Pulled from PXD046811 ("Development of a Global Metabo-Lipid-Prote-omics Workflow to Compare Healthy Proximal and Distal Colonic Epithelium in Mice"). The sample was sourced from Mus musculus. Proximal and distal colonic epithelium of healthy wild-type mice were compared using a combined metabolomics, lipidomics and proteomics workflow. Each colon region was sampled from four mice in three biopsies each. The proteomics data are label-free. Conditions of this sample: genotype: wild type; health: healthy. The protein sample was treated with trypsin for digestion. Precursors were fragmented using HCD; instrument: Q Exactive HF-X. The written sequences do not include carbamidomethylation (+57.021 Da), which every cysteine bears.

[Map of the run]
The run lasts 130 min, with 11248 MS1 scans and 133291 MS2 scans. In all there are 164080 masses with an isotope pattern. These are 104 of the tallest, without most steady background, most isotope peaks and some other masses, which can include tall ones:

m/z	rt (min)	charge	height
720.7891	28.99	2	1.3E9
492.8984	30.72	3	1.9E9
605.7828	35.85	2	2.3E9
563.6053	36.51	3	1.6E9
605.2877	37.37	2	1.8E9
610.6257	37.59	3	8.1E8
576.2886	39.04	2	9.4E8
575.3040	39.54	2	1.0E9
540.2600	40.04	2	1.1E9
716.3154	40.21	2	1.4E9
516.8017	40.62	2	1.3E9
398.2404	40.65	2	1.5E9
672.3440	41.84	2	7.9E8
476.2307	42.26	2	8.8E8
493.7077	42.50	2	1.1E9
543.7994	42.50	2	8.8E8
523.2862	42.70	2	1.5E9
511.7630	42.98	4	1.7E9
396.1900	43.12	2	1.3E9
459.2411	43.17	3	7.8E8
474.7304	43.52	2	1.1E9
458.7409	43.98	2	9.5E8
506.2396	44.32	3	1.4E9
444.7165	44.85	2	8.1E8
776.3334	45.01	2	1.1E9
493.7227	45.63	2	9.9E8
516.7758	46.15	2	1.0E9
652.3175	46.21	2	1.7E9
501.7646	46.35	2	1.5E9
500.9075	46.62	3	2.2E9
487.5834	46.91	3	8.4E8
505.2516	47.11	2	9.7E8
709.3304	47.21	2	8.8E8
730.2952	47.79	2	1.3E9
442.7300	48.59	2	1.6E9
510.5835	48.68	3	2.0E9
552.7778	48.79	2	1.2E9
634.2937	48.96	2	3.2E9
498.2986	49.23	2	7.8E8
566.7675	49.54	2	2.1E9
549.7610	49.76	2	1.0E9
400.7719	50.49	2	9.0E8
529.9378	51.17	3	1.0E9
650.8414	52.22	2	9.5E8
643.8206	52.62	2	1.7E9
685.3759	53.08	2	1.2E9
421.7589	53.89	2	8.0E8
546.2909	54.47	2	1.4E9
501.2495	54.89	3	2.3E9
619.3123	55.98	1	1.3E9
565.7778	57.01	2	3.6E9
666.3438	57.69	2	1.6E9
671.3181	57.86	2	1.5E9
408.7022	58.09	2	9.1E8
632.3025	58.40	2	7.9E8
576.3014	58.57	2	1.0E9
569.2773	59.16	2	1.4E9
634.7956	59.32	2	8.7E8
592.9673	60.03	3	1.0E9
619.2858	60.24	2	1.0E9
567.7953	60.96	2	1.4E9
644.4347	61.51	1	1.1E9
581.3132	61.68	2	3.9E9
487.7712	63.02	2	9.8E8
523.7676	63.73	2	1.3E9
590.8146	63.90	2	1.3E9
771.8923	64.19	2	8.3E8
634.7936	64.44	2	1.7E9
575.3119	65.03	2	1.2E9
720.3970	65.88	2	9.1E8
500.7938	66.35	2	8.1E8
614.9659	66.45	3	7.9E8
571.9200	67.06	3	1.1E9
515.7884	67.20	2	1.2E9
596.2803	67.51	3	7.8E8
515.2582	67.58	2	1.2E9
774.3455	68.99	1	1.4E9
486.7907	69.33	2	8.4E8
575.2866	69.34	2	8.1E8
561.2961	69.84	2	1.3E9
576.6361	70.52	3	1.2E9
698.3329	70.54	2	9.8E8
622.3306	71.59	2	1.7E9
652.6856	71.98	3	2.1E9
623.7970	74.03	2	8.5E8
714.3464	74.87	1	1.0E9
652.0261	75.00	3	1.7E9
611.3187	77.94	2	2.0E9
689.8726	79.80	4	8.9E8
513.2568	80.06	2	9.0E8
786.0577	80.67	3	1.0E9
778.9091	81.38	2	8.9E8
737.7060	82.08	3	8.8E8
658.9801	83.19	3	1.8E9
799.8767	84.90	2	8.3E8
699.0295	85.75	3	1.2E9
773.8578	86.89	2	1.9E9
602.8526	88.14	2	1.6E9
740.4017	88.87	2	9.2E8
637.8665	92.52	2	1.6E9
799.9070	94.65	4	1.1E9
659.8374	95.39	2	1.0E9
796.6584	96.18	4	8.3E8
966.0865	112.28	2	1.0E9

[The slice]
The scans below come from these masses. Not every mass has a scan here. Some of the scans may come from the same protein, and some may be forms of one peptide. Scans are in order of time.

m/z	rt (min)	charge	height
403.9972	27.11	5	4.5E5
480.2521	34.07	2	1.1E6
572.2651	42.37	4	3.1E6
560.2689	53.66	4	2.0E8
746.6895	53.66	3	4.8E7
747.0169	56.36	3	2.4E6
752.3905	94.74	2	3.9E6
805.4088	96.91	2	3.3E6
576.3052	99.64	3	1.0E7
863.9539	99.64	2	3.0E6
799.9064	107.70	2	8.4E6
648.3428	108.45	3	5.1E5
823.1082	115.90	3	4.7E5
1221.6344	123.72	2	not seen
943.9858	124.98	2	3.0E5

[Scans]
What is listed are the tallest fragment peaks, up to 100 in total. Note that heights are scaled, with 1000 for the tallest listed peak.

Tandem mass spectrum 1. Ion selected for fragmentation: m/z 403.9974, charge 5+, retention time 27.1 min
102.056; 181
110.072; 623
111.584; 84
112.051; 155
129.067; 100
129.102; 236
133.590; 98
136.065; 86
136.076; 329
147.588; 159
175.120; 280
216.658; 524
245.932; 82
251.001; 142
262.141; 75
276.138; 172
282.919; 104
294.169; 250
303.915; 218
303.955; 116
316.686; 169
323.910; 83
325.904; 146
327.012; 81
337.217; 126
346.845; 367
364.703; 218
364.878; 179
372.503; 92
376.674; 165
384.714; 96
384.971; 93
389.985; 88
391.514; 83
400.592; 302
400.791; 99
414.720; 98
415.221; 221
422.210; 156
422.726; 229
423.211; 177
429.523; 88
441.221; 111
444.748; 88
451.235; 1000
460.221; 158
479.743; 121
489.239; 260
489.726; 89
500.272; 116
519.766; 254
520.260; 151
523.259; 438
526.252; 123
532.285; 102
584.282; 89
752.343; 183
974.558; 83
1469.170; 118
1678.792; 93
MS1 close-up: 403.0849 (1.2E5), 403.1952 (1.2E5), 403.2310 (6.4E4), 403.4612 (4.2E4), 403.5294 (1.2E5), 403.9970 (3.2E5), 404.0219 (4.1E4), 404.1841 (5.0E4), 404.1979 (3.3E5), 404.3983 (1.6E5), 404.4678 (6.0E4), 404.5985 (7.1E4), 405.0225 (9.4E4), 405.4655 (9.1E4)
What each peak is:
y8++: 451.235
H immonium: 110.072
y9+++: 346.845
precursor-NH3^5: 400.592
y1: 175.120
y14+++: 489.239
y9++: 519.766
b2: 294.169
y7++: 422.726
b7: 752.343
E immonium: 102.056
b3: 423.211
b4++: 276.138
y5++: 316.686
b7++: 376.674
b2++: 147.588
y13+++: 460.221
y11+++: 422.210
y12+++: 441.221
precursor-NH3^5 13C: 400.791
b10+++: 372.503
y10++: 584.282
b9++: 489.726
b11+++: 391.514
Best hit: RHEQSGGPEHGPDRGPFR
Match confidence: 0.99
Source protein: pre-mRNA 3' end processing protein WDR33 (Wdr33, Q8K4P0)

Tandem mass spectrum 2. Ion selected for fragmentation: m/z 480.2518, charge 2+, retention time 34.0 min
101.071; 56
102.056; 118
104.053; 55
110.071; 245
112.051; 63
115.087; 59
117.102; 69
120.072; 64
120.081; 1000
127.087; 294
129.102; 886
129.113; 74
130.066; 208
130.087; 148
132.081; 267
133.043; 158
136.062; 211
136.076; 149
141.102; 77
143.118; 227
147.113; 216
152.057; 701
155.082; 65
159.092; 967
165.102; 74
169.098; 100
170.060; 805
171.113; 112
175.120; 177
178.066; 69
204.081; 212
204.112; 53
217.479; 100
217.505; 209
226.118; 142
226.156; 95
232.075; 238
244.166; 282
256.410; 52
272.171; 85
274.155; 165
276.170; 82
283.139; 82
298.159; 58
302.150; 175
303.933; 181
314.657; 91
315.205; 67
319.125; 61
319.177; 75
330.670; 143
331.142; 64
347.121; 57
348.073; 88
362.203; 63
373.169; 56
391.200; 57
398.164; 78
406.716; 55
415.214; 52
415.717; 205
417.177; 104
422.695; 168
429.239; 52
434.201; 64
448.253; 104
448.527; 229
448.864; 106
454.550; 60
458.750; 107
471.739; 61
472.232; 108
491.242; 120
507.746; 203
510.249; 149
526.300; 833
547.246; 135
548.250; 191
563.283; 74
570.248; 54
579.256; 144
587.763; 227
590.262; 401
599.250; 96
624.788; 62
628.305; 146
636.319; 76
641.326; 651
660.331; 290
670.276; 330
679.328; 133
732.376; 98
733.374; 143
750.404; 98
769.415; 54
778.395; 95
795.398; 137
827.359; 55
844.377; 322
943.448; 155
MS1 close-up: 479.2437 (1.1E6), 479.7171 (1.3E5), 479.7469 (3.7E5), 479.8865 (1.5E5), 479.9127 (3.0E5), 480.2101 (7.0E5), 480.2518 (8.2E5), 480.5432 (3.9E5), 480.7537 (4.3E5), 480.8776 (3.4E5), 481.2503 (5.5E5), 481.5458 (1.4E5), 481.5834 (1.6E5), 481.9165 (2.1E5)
What each peak is:
F immonium: 120.081
y1-H2O: 129.102
y5: 526.300
y6: 641.326
y2: 244.166
y1: 147.113
b2-NH3: 302.150
y1-NH3: 130.087
y7-NH3: 795.398
b3-NH3: 417.177
y2-H2O: 226.156
internal-PNA: 283.139
b2: 319.177
y3: 315.205
b3: 434.201
precursor-NH3++: 471.739
y7++: 406.716
Best hit: FK[Carbamyl]DPNAPK
Match confidence: 0.75
Runners-up: [Carbamyl]-FKDPNAPK - 0.15
The doubt is over which residue is modified.
Source protein: High mobility group protein B1 (Hmgb1, P63158)

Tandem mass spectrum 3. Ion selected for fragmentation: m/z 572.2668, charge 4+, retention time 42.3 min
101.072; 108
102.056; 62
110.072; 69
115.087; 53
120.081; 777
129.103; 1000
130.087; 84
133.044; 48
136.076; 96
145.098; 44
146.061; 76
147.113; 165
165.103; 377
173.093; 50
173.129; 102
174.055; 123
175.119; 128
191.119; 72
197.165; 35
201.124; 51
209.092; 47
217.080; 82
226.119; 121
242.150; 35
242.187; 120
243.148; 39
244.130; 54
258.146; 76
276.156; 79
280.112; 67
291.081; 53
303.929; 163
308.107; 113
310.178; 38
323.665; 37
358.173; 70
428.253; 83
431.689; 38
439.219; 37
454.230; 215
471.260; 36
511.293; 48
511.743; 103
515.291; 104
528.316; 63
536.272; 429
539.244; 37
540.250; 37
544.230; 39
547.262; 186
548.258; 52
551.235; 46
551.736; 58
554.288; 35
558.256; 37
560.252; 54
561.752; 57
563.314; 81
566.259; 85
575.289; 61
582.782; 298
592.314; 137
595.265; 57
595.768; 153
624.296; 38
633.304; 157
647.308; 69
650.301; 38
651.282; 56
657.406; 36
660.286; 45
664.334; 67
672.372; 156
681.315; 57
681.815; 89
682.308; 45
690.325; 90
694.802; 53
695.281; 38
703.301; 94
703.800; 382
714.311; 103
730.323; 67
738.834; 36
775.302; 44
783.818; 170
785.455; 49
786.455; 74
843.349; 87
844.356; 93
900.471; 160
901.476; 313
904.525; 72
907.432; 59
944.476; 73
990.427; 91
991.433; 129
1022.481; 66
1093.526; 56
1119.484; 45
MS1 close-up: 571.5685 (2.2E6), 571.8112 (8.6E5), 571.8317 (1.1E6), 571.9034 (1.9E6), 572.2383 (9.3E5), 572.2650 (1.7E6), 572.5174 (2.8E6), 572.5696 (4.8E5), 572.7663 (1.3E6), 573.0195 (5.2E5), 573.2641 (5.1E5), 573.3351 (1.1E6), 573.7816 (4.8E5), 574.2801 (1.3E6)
What each peak is:
y1-H2O: 129.103
y4: 536.272
y10++: 582.782
y7++: 454.230
y9++: 547.262
y1: 147.113
y11++: 633.304
internal-TAA-H2O: 226.119
b2: 242.187
Q immonium: 101.072
y8++: 511.743
Y immonium: 136.076
y12++: 690.325
y12-NH3++: 681.815
y1-NH3: 130.087
b4: 428.253
y2: 276.156
y2-H2O: 258.146
internal-NTAA: 358.173
y5-NH3: 647.308
y5: 664.334
y8: 1022.481
E immonium: 102.056
b5: 575.289
y12-H2O++: 681.315
b9++: 561.752
y9: 1093.526
internal-TAA: 244.130
y11-H2O++: 624.296
y3: 439.219
y5-H2O++: 323.665
b5-NH3: 558.256
y13-NH3++: 738.834
Best hit: KLGEM[Oxidation]W[Dioxidation]NNTAADDKQPYEK
Match confidence: 0.85
Source protein: High mobility group protein B1 (Hmgb1, P63158)

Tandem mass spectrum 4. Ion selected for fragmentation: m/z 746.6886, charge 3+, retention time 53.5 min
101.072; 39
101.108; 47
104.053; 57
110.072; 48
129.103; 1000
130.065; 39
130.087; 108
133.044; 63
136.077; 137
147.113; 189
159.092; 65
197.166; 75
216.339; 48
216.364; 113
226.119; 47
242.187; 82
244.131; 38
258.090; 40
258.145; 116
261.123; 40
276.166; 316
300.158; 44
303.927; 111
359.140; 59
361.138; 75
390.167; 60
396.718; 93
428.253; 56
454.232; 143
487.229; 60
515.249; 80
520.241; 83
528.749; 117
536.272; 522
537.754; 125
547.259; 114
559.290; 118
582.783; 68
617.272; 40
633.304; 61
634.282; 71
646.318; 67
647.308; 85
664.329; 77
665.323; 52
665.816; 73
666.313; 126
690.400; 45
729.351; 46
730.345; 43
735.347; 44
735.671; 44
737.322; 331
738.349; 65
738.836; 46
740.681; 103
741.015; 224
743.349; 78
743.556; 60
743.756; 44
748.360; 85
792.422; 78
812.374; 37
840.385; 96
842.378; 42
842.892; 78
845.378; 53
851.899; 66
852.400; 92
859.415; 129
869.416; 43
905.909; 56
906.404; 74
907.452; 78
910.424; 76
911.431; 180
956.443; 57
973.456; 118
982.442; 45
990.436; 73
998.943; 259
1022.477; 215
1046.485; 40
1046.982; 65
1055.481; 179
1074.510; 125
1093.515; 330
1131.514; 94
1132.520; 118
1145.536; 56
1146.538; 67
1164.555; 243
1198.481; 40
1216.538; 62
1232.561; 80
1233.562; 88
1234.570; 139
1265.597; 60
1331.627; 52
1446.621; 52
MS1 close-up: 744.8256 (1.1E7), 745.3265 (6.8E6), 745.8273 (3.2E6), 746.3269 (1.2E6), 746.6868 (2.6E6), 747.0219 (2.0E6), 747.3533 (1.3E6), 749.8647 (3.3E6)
Against scan 3, this peptide measures about 47.99 Da lighter. The peaks in common include that scan's y4, y5, y7++, y8, y9, y9++, y10++ and y11++. Shifted by that mass, divided by the ion's charge: scan 3's b9++ to 537.754.
What each peak is:
y1-H2O: 129.103
y4: 536.272
y9: 1093.515
y17++: 998.943
y10: 1164.555
precursor-NH3+++: 741.015
y8: 1022.477
y1: 147.113
y18++: 1055.481
y7++: 454.232
Y immonium: 136.077
b7: 859.415
b12++: 666.313
b9++: 537.754
b9: 1074.510
b5: 559.290
b8: 973.456
b9-H2O++: 528.749
y2-H2O: 258.145
y9++: 547.259
y1-NH3: 130.087
precursor-H2O+++: 740.681
y14++: 840.385
y6++: 396.718
b15++ 13C: 852.400
y5-NH3: 647.308
b2: 242.187
y7: 907.452
y6: 792.422
b15-H2O++: 842.892
y5: 664.329
y15++ 13C: 906.404
y17-NH3++: 990.436
y10++: 582.783
y10-H2O: 1146.538
y5-H2O: 646.318
b15++: 851.899
W immonium: 159.092
y18-NH3++: 1046.982
y13-H2O++: 738.349
y11++: 633.304
b8++: 487.229
y11: 1265.597
internal-PYE: 390.167
b8-NH3: 956.443
M immonium: 104.053
b4: 428.253
b10: 1145.536
y15++: 905.909
b12: 1331.627
b13: 1446.621
a1: 101.108
internal-QP: 226.119
y13-NH3++: 738.836
internal-LGE: 300.158
b7-NH3: 842.378
b18++: 1046.485
internal-PY: 261.123
Q immonium: 101.072
internal-DK: 244.131
Best hit: KLGEMWNNTAADDKQPYEK
Match confidence: 0.99
Source protein: High mobility group protein B1 (Hmgb1, P63158)

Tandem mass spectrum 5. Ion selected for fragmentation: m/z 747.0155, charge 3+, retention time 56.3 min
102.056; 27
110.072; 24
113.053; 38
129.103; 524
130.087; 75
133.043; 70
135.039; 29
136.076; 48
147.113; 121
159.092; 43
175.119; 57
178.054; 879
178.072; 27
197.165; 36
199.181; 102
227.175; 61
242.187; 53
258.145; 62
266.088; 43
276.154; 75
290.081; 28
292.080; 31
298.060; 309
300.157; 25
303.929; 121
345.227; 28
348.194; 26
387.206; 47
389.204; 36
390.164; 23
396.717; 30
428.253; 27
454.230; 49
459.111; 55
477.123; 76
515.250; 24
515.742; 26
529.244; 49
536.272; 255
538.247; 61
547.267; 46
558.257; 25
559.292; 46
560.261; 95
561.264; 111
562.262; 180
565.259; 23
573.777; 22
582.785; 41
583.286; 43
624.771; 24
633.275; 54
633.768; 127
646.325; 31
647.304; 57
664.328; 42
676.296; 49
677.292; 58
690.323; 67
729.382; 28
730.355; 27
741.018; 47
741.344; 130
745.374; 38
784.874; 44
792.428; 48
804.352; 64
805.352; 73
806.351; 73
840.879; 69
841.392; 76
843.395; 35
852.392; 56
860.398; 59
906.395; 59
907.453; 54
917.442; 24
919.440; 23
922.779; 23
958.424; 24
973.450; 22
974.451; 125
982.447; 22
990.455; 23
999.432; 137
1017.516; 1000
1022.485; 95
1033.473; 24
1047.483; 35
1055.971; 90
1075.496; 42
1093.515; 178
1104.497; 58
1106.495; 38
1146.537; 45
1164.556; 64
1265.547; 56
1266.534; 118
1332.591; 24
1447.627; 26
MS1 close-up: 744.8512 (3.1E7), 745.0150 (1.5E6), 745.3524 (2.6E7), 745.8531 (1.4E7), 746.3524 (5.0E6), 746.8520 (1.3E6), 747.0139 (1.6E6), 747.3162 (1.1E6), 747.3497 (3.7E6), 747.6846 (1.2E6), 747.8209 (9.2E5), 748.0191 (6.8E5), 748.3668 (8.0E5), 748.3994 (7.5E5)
Relative to scan 4, this peptide measures about 0.98 Da heavier. Recurring here: scan 4's y6++, y7, y7++, y8, y9, y9++, y10 and y10++. Shifted by that mass, divided by the ion's charge: that scan's b7 to 860.398, b8 to 974.451, b9 to 1075.496, b9++ to 538.247, b10 to 1146.537.
What each peak is:
y1-H2O: 129.103
y4: 536.272
y9: 1093.515
y17++: 999.432
precursor-NH3+++: 741.344
b8: 974.451
y1: 147.113
y8: 1022.485
y18++: 1055.971
y1-NH3: 130.087
y2: 276.154
y14++: 840.879
y12++: 690.323
y10: 1164.556
y2-H2O: 258.145
b9++: 538.247
b7: 860.398
y15++: 906.395
y5-NH3: 647.304
b15++: 852.392
y7: 907.453
b2: 242.187
y7++: 454.230
b9-H2O++: 529.244
Y immonium: 136.076
y6: 792.428
precursor-H2O+++: 741.018
b5: 559.292
y9++: 547.267
b10: 1146.537
y10++ 13C: 583.286
W immonium: 159.092
y5: 664.328
b9: 1075.496
y10++: 582.785
b6: 745.374
b15-H2O++: 843.395
y5-H2O: 646.325
y6++: 396.717
E immonium: 102.056
b4: 428.253
b13: 1447.627
internal-LGE: 300.157
b12: 1332.591
internal-PYE: 390.164
b10-NH3++: 565.259
b10++: 573.777
b17-H2O++: 973.450
b17++: 982.447
Best hit: KLGEMWN[Deamidated]NTAADDKQPYEK
Match confidence: 0.98
Source protein: High mobility group protein B1 (Hmgb1, P63158)

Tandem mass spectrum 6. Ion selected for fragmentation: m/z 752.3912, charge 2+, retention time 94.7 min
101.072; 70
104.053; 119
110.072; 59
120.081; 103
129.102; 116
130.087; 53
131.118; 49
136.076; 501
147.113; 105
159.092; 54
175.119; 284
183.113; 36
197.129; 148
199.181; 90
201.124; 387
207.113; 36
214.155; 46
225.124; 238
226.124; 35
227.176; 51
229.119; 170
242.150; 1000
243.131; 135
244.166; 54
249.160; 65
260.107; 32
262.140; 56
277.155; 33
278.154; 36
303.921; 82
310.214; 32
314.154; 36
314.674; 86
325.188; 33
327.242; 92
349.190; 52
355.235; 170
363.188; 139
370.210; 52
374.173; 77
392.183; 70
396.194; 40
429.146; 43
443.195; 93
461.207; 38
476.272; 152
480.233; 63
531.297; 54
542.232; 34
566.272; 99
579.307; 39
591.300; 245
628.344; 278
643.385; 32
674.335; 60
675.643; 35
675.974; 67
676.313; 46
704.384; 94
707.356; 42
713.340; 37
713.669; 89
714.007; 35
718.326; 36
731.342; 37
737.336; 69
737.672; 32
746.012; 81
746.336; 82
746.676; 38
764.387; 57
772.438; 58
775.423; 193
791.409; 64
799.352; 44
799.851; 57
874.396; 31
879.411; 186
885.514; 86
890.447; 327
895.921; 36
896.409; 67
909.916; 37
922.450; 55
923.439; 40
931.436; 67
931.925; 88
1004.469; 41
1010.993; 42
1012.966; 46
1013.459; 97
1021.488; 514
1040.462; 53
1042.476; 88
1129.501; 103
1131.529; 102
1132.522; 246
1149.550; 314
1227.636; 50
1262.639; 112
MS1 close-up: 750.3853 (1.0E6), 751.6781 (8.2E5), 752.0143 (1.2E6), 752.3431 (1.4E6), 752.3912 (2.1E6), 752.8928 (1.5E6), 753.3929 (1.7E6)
What each peak is:
b3: 242.150
y9: 1021.488
internal-ID-CO: 201.124
y8: 890.447
y10: 1149.550
y10-NH3: 1132.522
y5: 591.300
y7: 775.423
b4: 355.235
internal-ID: 229.119
y4: 476.272
y3: 363.188
M immonium: 104.053
y1-H2O: 129.102
y11: 1262.639
y1: 147.113
y10-H2O: 1131.529
y10-H2O++: 566.272
y6: 704.384
a4: 327.242
internal-LL-CO: 199.181
a2: 101.072
y2: 262.140
y1-NH3: 130.087
internal-LL: 227.176
a3: 214.155
y9-NH3: 1004.469
internal-QM: 260.107
Best hit: GALLQMDAIDLTDK
Match confidence: 0.99
Source protein: Apoptosis-associated speck-like protein containing a CARD (Pycard, Q9EPB4)

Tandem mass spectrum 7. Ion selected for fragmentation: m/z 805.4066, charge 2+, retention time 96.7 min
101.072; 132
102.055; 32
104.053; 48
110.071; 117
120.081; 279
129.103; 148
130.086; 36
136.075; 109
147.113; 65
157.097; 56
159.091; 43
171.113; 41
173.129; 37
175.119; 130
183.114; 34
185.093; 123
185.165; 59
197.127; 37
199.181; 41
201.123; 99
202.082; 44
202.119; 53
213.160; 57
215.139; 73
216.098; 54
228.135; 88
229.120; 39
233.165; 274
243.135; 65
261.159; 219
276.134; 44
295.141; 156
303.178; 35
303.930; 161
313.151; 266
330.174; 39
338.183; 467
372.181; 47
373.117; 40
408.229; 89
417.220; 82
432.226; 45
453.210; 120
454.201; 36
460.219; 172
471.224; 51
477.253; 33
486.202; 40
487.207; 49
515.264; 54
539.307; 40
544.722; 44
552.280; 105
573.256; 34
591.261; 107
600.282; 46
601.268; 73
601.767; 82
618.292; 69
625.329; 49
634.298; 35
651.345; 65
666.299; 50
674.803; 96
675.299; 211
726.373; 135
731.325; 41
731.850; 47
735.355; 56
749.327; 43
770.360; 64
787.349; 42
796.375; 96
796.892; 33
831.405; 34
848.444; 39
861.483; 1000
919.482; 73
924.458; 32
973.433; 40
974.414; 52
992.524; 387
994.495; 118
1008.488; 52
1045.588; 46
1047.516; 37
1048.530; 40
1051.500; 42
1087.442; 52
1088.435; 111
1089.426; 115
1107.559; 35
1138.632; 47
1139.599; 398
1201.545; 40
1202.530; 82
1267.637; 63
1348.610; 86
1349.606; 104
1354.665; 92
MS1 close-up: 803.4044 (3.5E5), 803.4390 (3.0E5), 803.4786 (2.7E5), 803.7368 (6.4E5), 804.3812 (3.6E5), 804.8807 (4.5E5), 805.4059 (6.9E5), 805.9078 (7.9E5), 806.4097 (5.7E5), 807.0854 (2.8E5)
What each peak is:
y7: 861.483
y2: 338.183
y9: 1139.599
y8: 992.524
F immonium: 120.081
internal-PSQ: 313.151
internal-PSQF: 460.219
internal-PSQ-H2O: 295.141
y12++: 726.373
Q immonium: 101.072
y1: 175.119
internal-SP: 185.093
y3: 453.210
Y immonium: 136.075
internal-PSQFM: 591.261
y4: 552.280
y11: 1354.665
a3: 228.135
b6-NH3: 601.268
b6: 618.292
y5: 651.345
y10: 1267.637
internal-LV-CO: 185.165
internal-LV: 213.160
internal-SP-CO: 157.097
internal-SQ: 216.098
b5: 471.224
y10-H2O++: 625.329
M immonium: 104.053
b6-H2O: 600.282
internal-QF: 276.134
b7: 749.327
b7-H2O: 731.325
b5-NH3: 454.201
precursor-NH3++: 796.892
Best hit: ASPSQFMPLVVDYR
Match confidence: 0.99
Source protein: Polyribonucleotide nucleotidyltransferase 1, mitochondrial (Pnpt1, Q8K1R3)

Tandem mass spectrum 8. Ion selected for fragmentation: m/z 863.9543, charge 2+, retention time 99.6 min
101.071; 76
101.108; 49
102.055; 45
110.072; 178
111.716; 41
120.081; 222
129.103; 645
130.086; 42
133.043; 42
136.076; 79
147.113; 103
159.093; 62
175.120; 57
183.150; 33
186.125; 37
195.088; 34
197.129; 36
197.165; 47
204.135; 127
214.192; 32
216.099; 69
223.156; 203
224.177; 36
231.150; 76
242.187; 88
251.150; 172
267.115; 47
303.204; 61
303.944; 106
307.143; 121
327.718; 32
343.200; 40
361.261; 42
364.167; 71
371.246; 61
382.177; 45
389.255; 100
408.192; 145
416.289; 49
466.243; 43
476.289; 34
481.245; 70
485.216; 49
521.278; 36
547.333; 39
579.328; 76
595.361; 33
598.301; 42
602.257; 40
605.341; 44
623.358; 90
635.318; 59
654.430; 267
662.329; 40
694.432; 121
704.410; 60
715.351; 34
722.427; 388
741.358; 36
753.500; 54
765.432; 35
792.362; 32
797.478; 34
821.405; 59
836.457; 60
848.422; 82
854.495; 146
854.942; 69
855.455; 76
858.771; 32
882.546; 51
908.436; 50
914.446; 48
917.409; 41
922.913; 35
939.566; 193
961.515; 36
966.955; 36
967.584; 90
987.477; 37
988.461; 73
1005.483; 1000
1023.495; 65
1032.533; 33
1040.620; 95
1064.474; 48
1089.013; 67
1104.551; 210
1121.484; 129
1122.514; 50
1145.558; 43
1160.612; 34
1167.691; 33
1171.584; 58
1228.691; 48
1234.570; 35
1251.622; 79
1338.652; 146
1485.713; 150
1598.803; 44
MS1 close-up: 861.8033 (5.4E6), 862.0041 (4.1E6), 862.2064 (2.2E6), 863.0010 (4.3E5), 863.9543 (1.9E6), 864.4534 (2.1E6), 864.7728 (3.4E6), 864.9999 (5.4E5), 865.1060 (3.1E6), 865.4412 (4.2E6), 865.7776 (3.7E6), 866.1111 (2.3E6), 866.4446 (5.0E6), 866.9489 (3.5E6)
What each peak is:
y8: 1005.483
y1-H2O: 129.103
b6: 722.427
F immonium: 120.081
y9: 1104.551
y12: 1485.713
y11: 1338.652
y3: 408.192
y2: 307.143
a6: 694.432
y1: 147.113
b3: 389.255
b5: 623.358
b2: 242.187
y10: 1251.622
y8-NH3: 988.461
internal-FSF-H2O: 364.167
internal-FSFV: 481.245
precursor-H2O++: 854.942
W immonium: 159.093
b3-H2O: 371.246
b6-H2O: 704.410
y6: 821.405
y5: 635.318
y7: 908.436
a1: 101.108
internal-PSWN: 485.216
internal-FSF: 382.177
b5-H2O: 605.341
y13: 1598.803
a3: 361.261
C(cam) immonium: 133.043
internal-PSWNL: 598.301
y1-NH3: 130.086
y8-H2O: 987.477
internal-VP: 197.129
y4: 521.278
b2-H2O: 224.177
b4: 476.289
a5: 595.361
a2: 214.192
Best hit: KLFSFVPSWNLTCK
Match confidence: 0.99
Source protein: Apoptosis-associated speck-like protein containing a CARD (Pycard, Q9EPB4)

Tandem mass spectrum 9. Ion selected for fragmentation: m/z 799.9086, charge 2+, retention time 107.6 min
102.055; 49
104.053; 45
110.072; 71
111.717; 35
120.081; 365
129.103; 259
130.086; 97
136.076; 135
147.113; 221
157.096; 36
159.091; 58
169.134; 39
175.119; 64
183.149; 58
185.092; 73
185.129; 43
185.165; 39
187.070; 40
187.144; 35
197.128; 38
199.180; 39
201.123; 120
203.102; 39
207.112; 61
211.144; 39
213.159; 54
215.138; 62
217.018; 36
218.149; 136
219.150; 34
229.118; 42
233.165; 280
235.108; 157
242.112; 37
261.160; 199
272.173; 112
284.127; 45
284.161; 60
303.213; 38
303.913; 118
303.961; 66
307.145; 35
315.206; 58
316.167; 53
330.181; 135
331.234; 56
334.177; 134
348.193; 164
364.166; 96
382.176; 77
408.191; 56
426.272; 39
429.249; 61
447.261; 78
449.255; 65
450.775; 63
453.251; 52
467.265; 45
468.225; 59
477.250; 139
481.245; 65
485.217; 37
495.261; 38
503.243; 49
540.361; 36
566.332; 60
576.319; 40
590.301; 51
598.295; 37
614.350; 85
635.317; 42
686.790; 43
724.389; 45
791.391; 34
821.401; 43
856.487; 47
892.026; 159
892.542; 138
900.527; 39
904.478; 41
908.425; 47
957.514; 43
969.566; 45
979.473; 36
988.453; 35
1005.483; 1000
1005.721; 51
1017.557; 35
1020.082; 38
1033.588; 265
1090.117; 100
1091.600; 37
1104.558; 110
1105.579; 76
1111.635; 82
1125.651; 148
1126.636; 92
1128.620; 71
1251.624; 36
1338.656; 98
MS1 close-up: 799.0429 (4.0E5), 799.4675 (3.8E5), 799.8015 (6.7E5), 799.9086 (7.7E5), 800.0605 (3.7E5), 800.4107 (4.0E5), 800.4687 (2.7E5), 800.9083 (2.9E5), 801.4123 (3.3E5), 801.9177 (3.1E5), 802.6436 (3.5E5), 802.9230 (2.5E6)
Compared with scan 8, this peptide measures about 128.09 Da lighter. Shared peaks include that scan's y3, y5, y6, y7, y8, y9, y10 and y11. Shifted by that mass: that scan's b3 to 261.160 (b2 here), b4 to 348.193 (b3 here), b5 to 495.261 (b4 here).
What each peak is:
y8: 1005.483
F immonium: 120.081
a2: 233.165
y1-H2O: 129.103
y1: 147.113
b2: 261.160
b3: 348.193
b4-H2O: 477.250
b3-H2O: 330.181
internal-SFV: 334.177
y9: 1104.558
y11: 1338.656
y1-NH3: 130.086
internal-FSF-H2O: 364.166
internal-FSF: 382.176
internal-FSFV: 481.245
internal-VPS: 284.161
W immonium: 159.091
y3: 408.191
internal-SFV-H2O: 316.167
y8++: 503.243
y7: 908.425
a4: 467.265
y6: 821.401
y5: 635.317
b5-H2O: 576.319
b4: 495.261
internal-PSWNL: 598.295
internal-PSWN: 485.217
y10: 1251.624
y2: 307.145
y8-NH3: 988.453
precursor-NH3++: 791.391
Best hit: LFSFVPSWNLTCK
Match confidence: 0.99
Source protein: Apoptosis-associated speck-like protein containing a CARD (Pycard, Q9EPB4)

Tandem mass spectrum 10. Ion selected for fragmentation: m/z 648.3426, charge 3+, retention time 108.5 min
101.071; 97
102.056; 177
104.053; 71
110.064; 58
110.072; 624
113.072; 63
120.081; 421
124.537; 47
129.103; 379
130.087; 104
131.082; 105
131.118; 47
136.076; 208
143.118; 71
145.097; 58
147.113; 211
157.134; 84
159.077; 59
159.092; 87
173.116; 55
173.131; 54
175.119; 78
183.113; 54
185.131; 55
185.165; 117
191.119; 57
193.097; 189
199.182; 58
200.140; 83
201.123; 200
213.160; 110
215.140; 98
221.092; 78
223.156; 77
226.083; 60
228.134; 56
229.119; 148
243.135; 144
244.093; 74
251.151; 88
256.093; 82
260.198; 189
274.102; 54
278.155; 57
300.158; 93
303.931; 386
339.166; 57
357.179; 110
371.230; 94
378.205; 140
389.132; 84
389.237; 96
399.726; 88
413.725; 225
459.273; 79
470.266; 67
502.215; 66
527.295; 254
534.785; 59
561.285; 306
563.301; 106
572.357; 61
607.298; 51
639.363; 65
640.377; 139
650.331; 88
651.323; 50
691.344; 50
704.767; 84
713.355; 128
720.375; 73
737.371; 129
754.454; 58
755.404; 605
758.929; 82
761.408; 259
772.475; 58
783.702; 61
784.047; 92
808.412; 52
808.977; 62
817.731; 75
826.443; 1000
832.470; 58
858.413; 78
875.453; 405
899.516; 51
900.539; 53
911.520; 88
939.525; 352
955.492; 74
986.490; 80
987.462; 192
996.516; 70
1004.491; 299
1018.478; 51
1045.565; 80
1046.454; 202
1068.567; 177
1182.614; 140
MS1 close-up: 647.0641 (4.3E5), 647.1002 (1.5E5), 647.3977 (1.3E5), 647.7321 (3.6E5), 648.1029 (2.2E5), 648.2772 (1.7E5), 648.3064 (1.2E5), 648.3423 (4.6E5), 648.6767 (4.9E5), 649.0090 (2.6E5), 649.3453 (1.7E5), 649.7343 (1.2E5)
What each peak is:
b8: 826.443
b7: 755.404
y8: 875.453
y1-H2O: 129.103
b9: 939.525
y5: 561.285
y9: 1004.491
y7: 761.408
b5: 527.295
b8++: 413.725
y1: 147.113
internal-LS: 201.123
y9-NH3: 987.462
y2: 260.198
E immonium: 102.056
b10: 1068.567
internal-LD: 229.119
internal-LE: 243.135
b11: 1182.614
b7++: 378.205
b6: 640.377
internal-LEN: 357.179
y1-NH3: 130.087
internal-LE-CO: 215.140
y3: 389.237
y3-H2O: 371.230
internal-DAI: 300.158
internal-SGDE: 389.132
internal-NL-CO: 200.140
y9-H2O: 986.490
y8-NH3: 858.413
internal-EN: 244.093
b14++: 720.375
b9++: 470.266
internal-EN-H2O: 226.083
b10++: 534.785
internal-LEN-H2O: 339.166
internal-NL: 228.134
internal-LS-H2O: 183.113
Best hit: ARDAILDALENLSGDELK
Match confidence: 0.99
Source protein: Apoptosis-associated speck-like protein containing a CARD (Pycard, Q9EPB4)

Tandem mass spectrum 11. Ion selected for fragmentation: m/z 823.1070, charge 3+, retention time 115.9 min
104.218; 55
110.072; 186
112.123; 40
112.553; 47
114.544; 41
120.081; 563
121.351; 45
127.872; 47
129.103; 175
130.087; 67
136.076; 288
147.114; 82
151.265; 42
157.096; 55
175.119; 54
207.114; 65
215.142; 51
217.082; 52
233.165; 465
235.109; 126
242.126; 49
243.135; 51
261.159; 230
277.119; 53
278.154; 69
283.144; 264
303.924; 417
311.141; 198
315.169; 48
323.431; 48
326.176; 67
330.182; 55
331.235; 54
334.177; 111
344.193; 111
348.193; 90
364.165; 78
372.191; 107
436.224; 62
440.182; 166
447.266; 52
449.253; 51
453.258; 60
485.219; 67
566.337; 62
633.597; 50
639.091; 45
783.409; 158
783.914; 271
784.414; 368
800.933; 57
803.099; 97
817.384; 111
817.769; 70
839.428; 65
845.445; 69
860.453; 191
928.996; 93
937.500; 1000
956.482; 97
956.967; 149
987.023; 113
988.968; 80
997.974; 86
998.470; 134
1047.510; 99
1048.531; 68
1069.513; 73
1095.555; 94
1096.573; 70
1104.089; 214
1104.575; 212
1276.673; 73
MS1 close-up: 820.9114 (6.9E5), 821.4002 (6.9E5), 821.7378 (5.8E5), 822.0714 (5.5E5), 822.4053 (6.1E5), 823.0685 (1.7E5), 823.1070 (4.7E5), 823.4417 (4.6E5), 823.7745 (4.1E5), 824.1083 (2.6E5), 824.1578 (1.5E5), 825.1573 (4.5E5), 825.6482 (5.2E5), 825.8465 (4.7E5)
Compared with scan 9, this peptide measures about 868.50 Da heavier. The peaks in common include that scan's b2, b3 and y1. Moved by the same mass, divided by the ion's charge: that scan's y3 to 1276.673 (y11 here), y8++ to 937.500 (y16++ here).
What each peak is:
y16++: 937.500
F immonium: 120.081
a2: 233.165
b2: 261.159
y19++: 1104.089
b19++: 1104.575
y1-H2O: 129.103
y17++: 987.023
internal-SFV: 334.177
b19-H2O++: 1095.555
y16-NH3++: 928.996
b3: 348.193
y1: 147.114
y11: 1276.673
y14++: 845.445
y1-NH3: 130.087
internal-PSWN: 485.219
b3-H2O: 330.182
y3: 331.235
Best hit: LFSFVPSWNLTCKDSLLQALK
Match confidence: 0.90
Source protein: Apoptosis-associated speck-like protein containing a CARD (Pycard, Q9EPB4)

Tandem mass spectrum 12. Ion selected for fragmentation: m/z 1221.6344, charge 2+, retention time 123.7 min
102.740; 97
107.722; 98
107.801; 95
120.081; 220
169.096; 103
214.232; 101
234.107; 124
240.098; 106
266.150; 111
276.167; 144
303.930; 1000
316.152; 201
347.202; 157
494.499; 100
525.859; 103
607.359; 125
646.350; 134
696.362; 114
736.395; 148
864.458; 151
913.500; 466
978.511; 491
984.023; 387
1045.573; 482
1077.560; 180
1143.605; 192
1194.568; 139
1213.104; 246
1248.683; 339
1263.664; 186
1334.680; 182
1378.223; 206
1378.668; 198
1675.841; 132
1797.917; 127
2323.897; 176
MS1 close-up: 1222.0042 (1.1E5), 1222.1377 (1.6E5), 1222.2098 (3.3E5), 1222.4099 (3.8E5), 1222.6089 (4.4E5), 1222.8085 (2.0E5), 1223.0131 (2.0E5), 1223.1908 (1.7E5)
What each peak is:
b17++: 984.023
b11: 1248.683
precursor-NH3++: 1213.104
b3: 316.152
y10: 1194.568
y15-NH3: 1797.917
y2: 234.107
Best hit: DSLLQALKEIHPYLVMDLEQS
Match confidence: 0.60
Source protein: Apoptosis-associated speck-like protein containing a CARD (Pycard, Q9EPB4), if the peptide is right

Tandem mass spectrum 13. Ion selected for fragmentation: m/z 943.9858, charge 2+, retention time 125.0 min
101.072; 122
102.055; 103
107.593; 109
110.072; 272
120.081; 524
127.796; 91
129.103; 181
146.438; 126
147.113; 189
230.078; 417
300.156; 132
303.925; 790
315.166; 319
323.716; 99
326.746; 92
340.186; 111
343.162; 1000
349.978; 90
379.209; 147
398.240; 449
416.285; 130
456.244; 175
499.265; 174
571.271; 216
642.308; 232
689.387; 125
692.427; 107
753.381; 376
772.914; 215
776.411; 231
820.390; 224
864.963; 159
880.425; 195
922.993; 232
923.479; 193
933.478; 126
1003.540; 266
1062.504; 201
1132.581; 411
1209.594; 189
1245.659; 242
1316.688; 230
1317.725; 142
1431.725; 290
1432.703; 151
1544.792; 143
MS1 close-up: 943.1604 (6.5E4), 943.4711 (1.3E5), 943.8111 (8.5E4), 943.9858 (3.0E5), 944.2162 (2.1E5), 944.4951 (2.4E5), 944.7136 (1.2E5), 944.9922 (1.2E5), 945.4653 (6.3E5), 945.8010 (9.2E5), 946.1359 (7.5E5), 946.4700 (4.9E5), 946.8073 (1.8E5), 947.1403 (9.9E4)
What each peak is:
b3: 343.162
b2: 230.078
y10: 1132.581
a3: 315.166
y13: 1431.725
y9: 1003.540
y11: 1245.659
b6: 642.308
y7: 776.411
y12: 1316.688
b5: 571.271
y14++: 772.914
y1: 147.113
y1-H2O: 129.103
b4: 456.244
y16++: 864.963
y14: 1544.792
internal-LDA: 300.156
y6: 689.387
E immonium: 102.055
Best hit: [Carbamyl]-DAILDALENLSGDELKK
Match confidence: 0.85
Source protein: Apoptosis-associated speck-like protein containing a CARD (Pycard, Q9EPB4)

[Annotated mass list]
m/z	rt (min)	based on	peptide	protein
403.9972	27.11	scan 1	RHEQSGGPEHGPDRGPFR	Wdr33
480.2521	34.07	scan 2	FK[Carbamyl]DPNAPK (site uncertain)	Hmgb1
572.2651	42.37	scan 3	KLGEM[Oxidation]W[Dioxidation]NNTAADDKQPYEK	Hmgb1
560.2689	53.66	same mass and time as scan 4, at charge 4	KLGEMWNNTAADDKQPYEK	Hmgb1
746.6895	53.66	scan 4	KLGEMWNNTAADDKQPYEK	Hmgb1
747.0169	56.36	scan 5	KLGEMWN[Deamidated]NTAADDKQPYEK	Hmgb1
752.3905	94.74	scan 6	GALLQMDAIDLTDK	Pycard
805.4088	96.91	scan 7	ASPSQFMPLVVDYR	Pnpt1
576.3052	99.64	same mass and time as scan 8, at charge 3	KLFSFVPSWNLTCK	Pycard
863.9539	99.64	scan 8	KLFSFVPSWNLTCK	Pycard
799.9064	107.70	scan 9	LFSFVPSWNLTCK	Pycard
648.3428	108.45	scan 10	ARDAILDALENLSGDELK	Pycard
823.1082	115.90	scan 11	LFSFVPSWNLTCKDSLLQALK	Pycard
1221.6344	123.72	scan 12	DSLLQALKEIHPYLVMDLEQS (uncertain)	Pycard, if the peptide is right
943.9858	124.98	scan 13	[Carbamyl]-DAILDALENLSGDELKK	Pycard

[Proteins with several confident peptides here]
- Scans 2, 3, 4 and 5: 2 peptides of High mobility group protein B1 (Hmgb1, P63158). These scans cover residues 89-96 and 128-146 of its 215 residues.
- Scans 6, 8, 9, 10, 11 and 13: 6 peptides of Apoptosis-associated speck-like protein containing a CARD (Pycard, Q9EPB4). These scans cover residues 4-22, 42-55 and 159-180 of its 193 residues. Scan 12 may belong here too.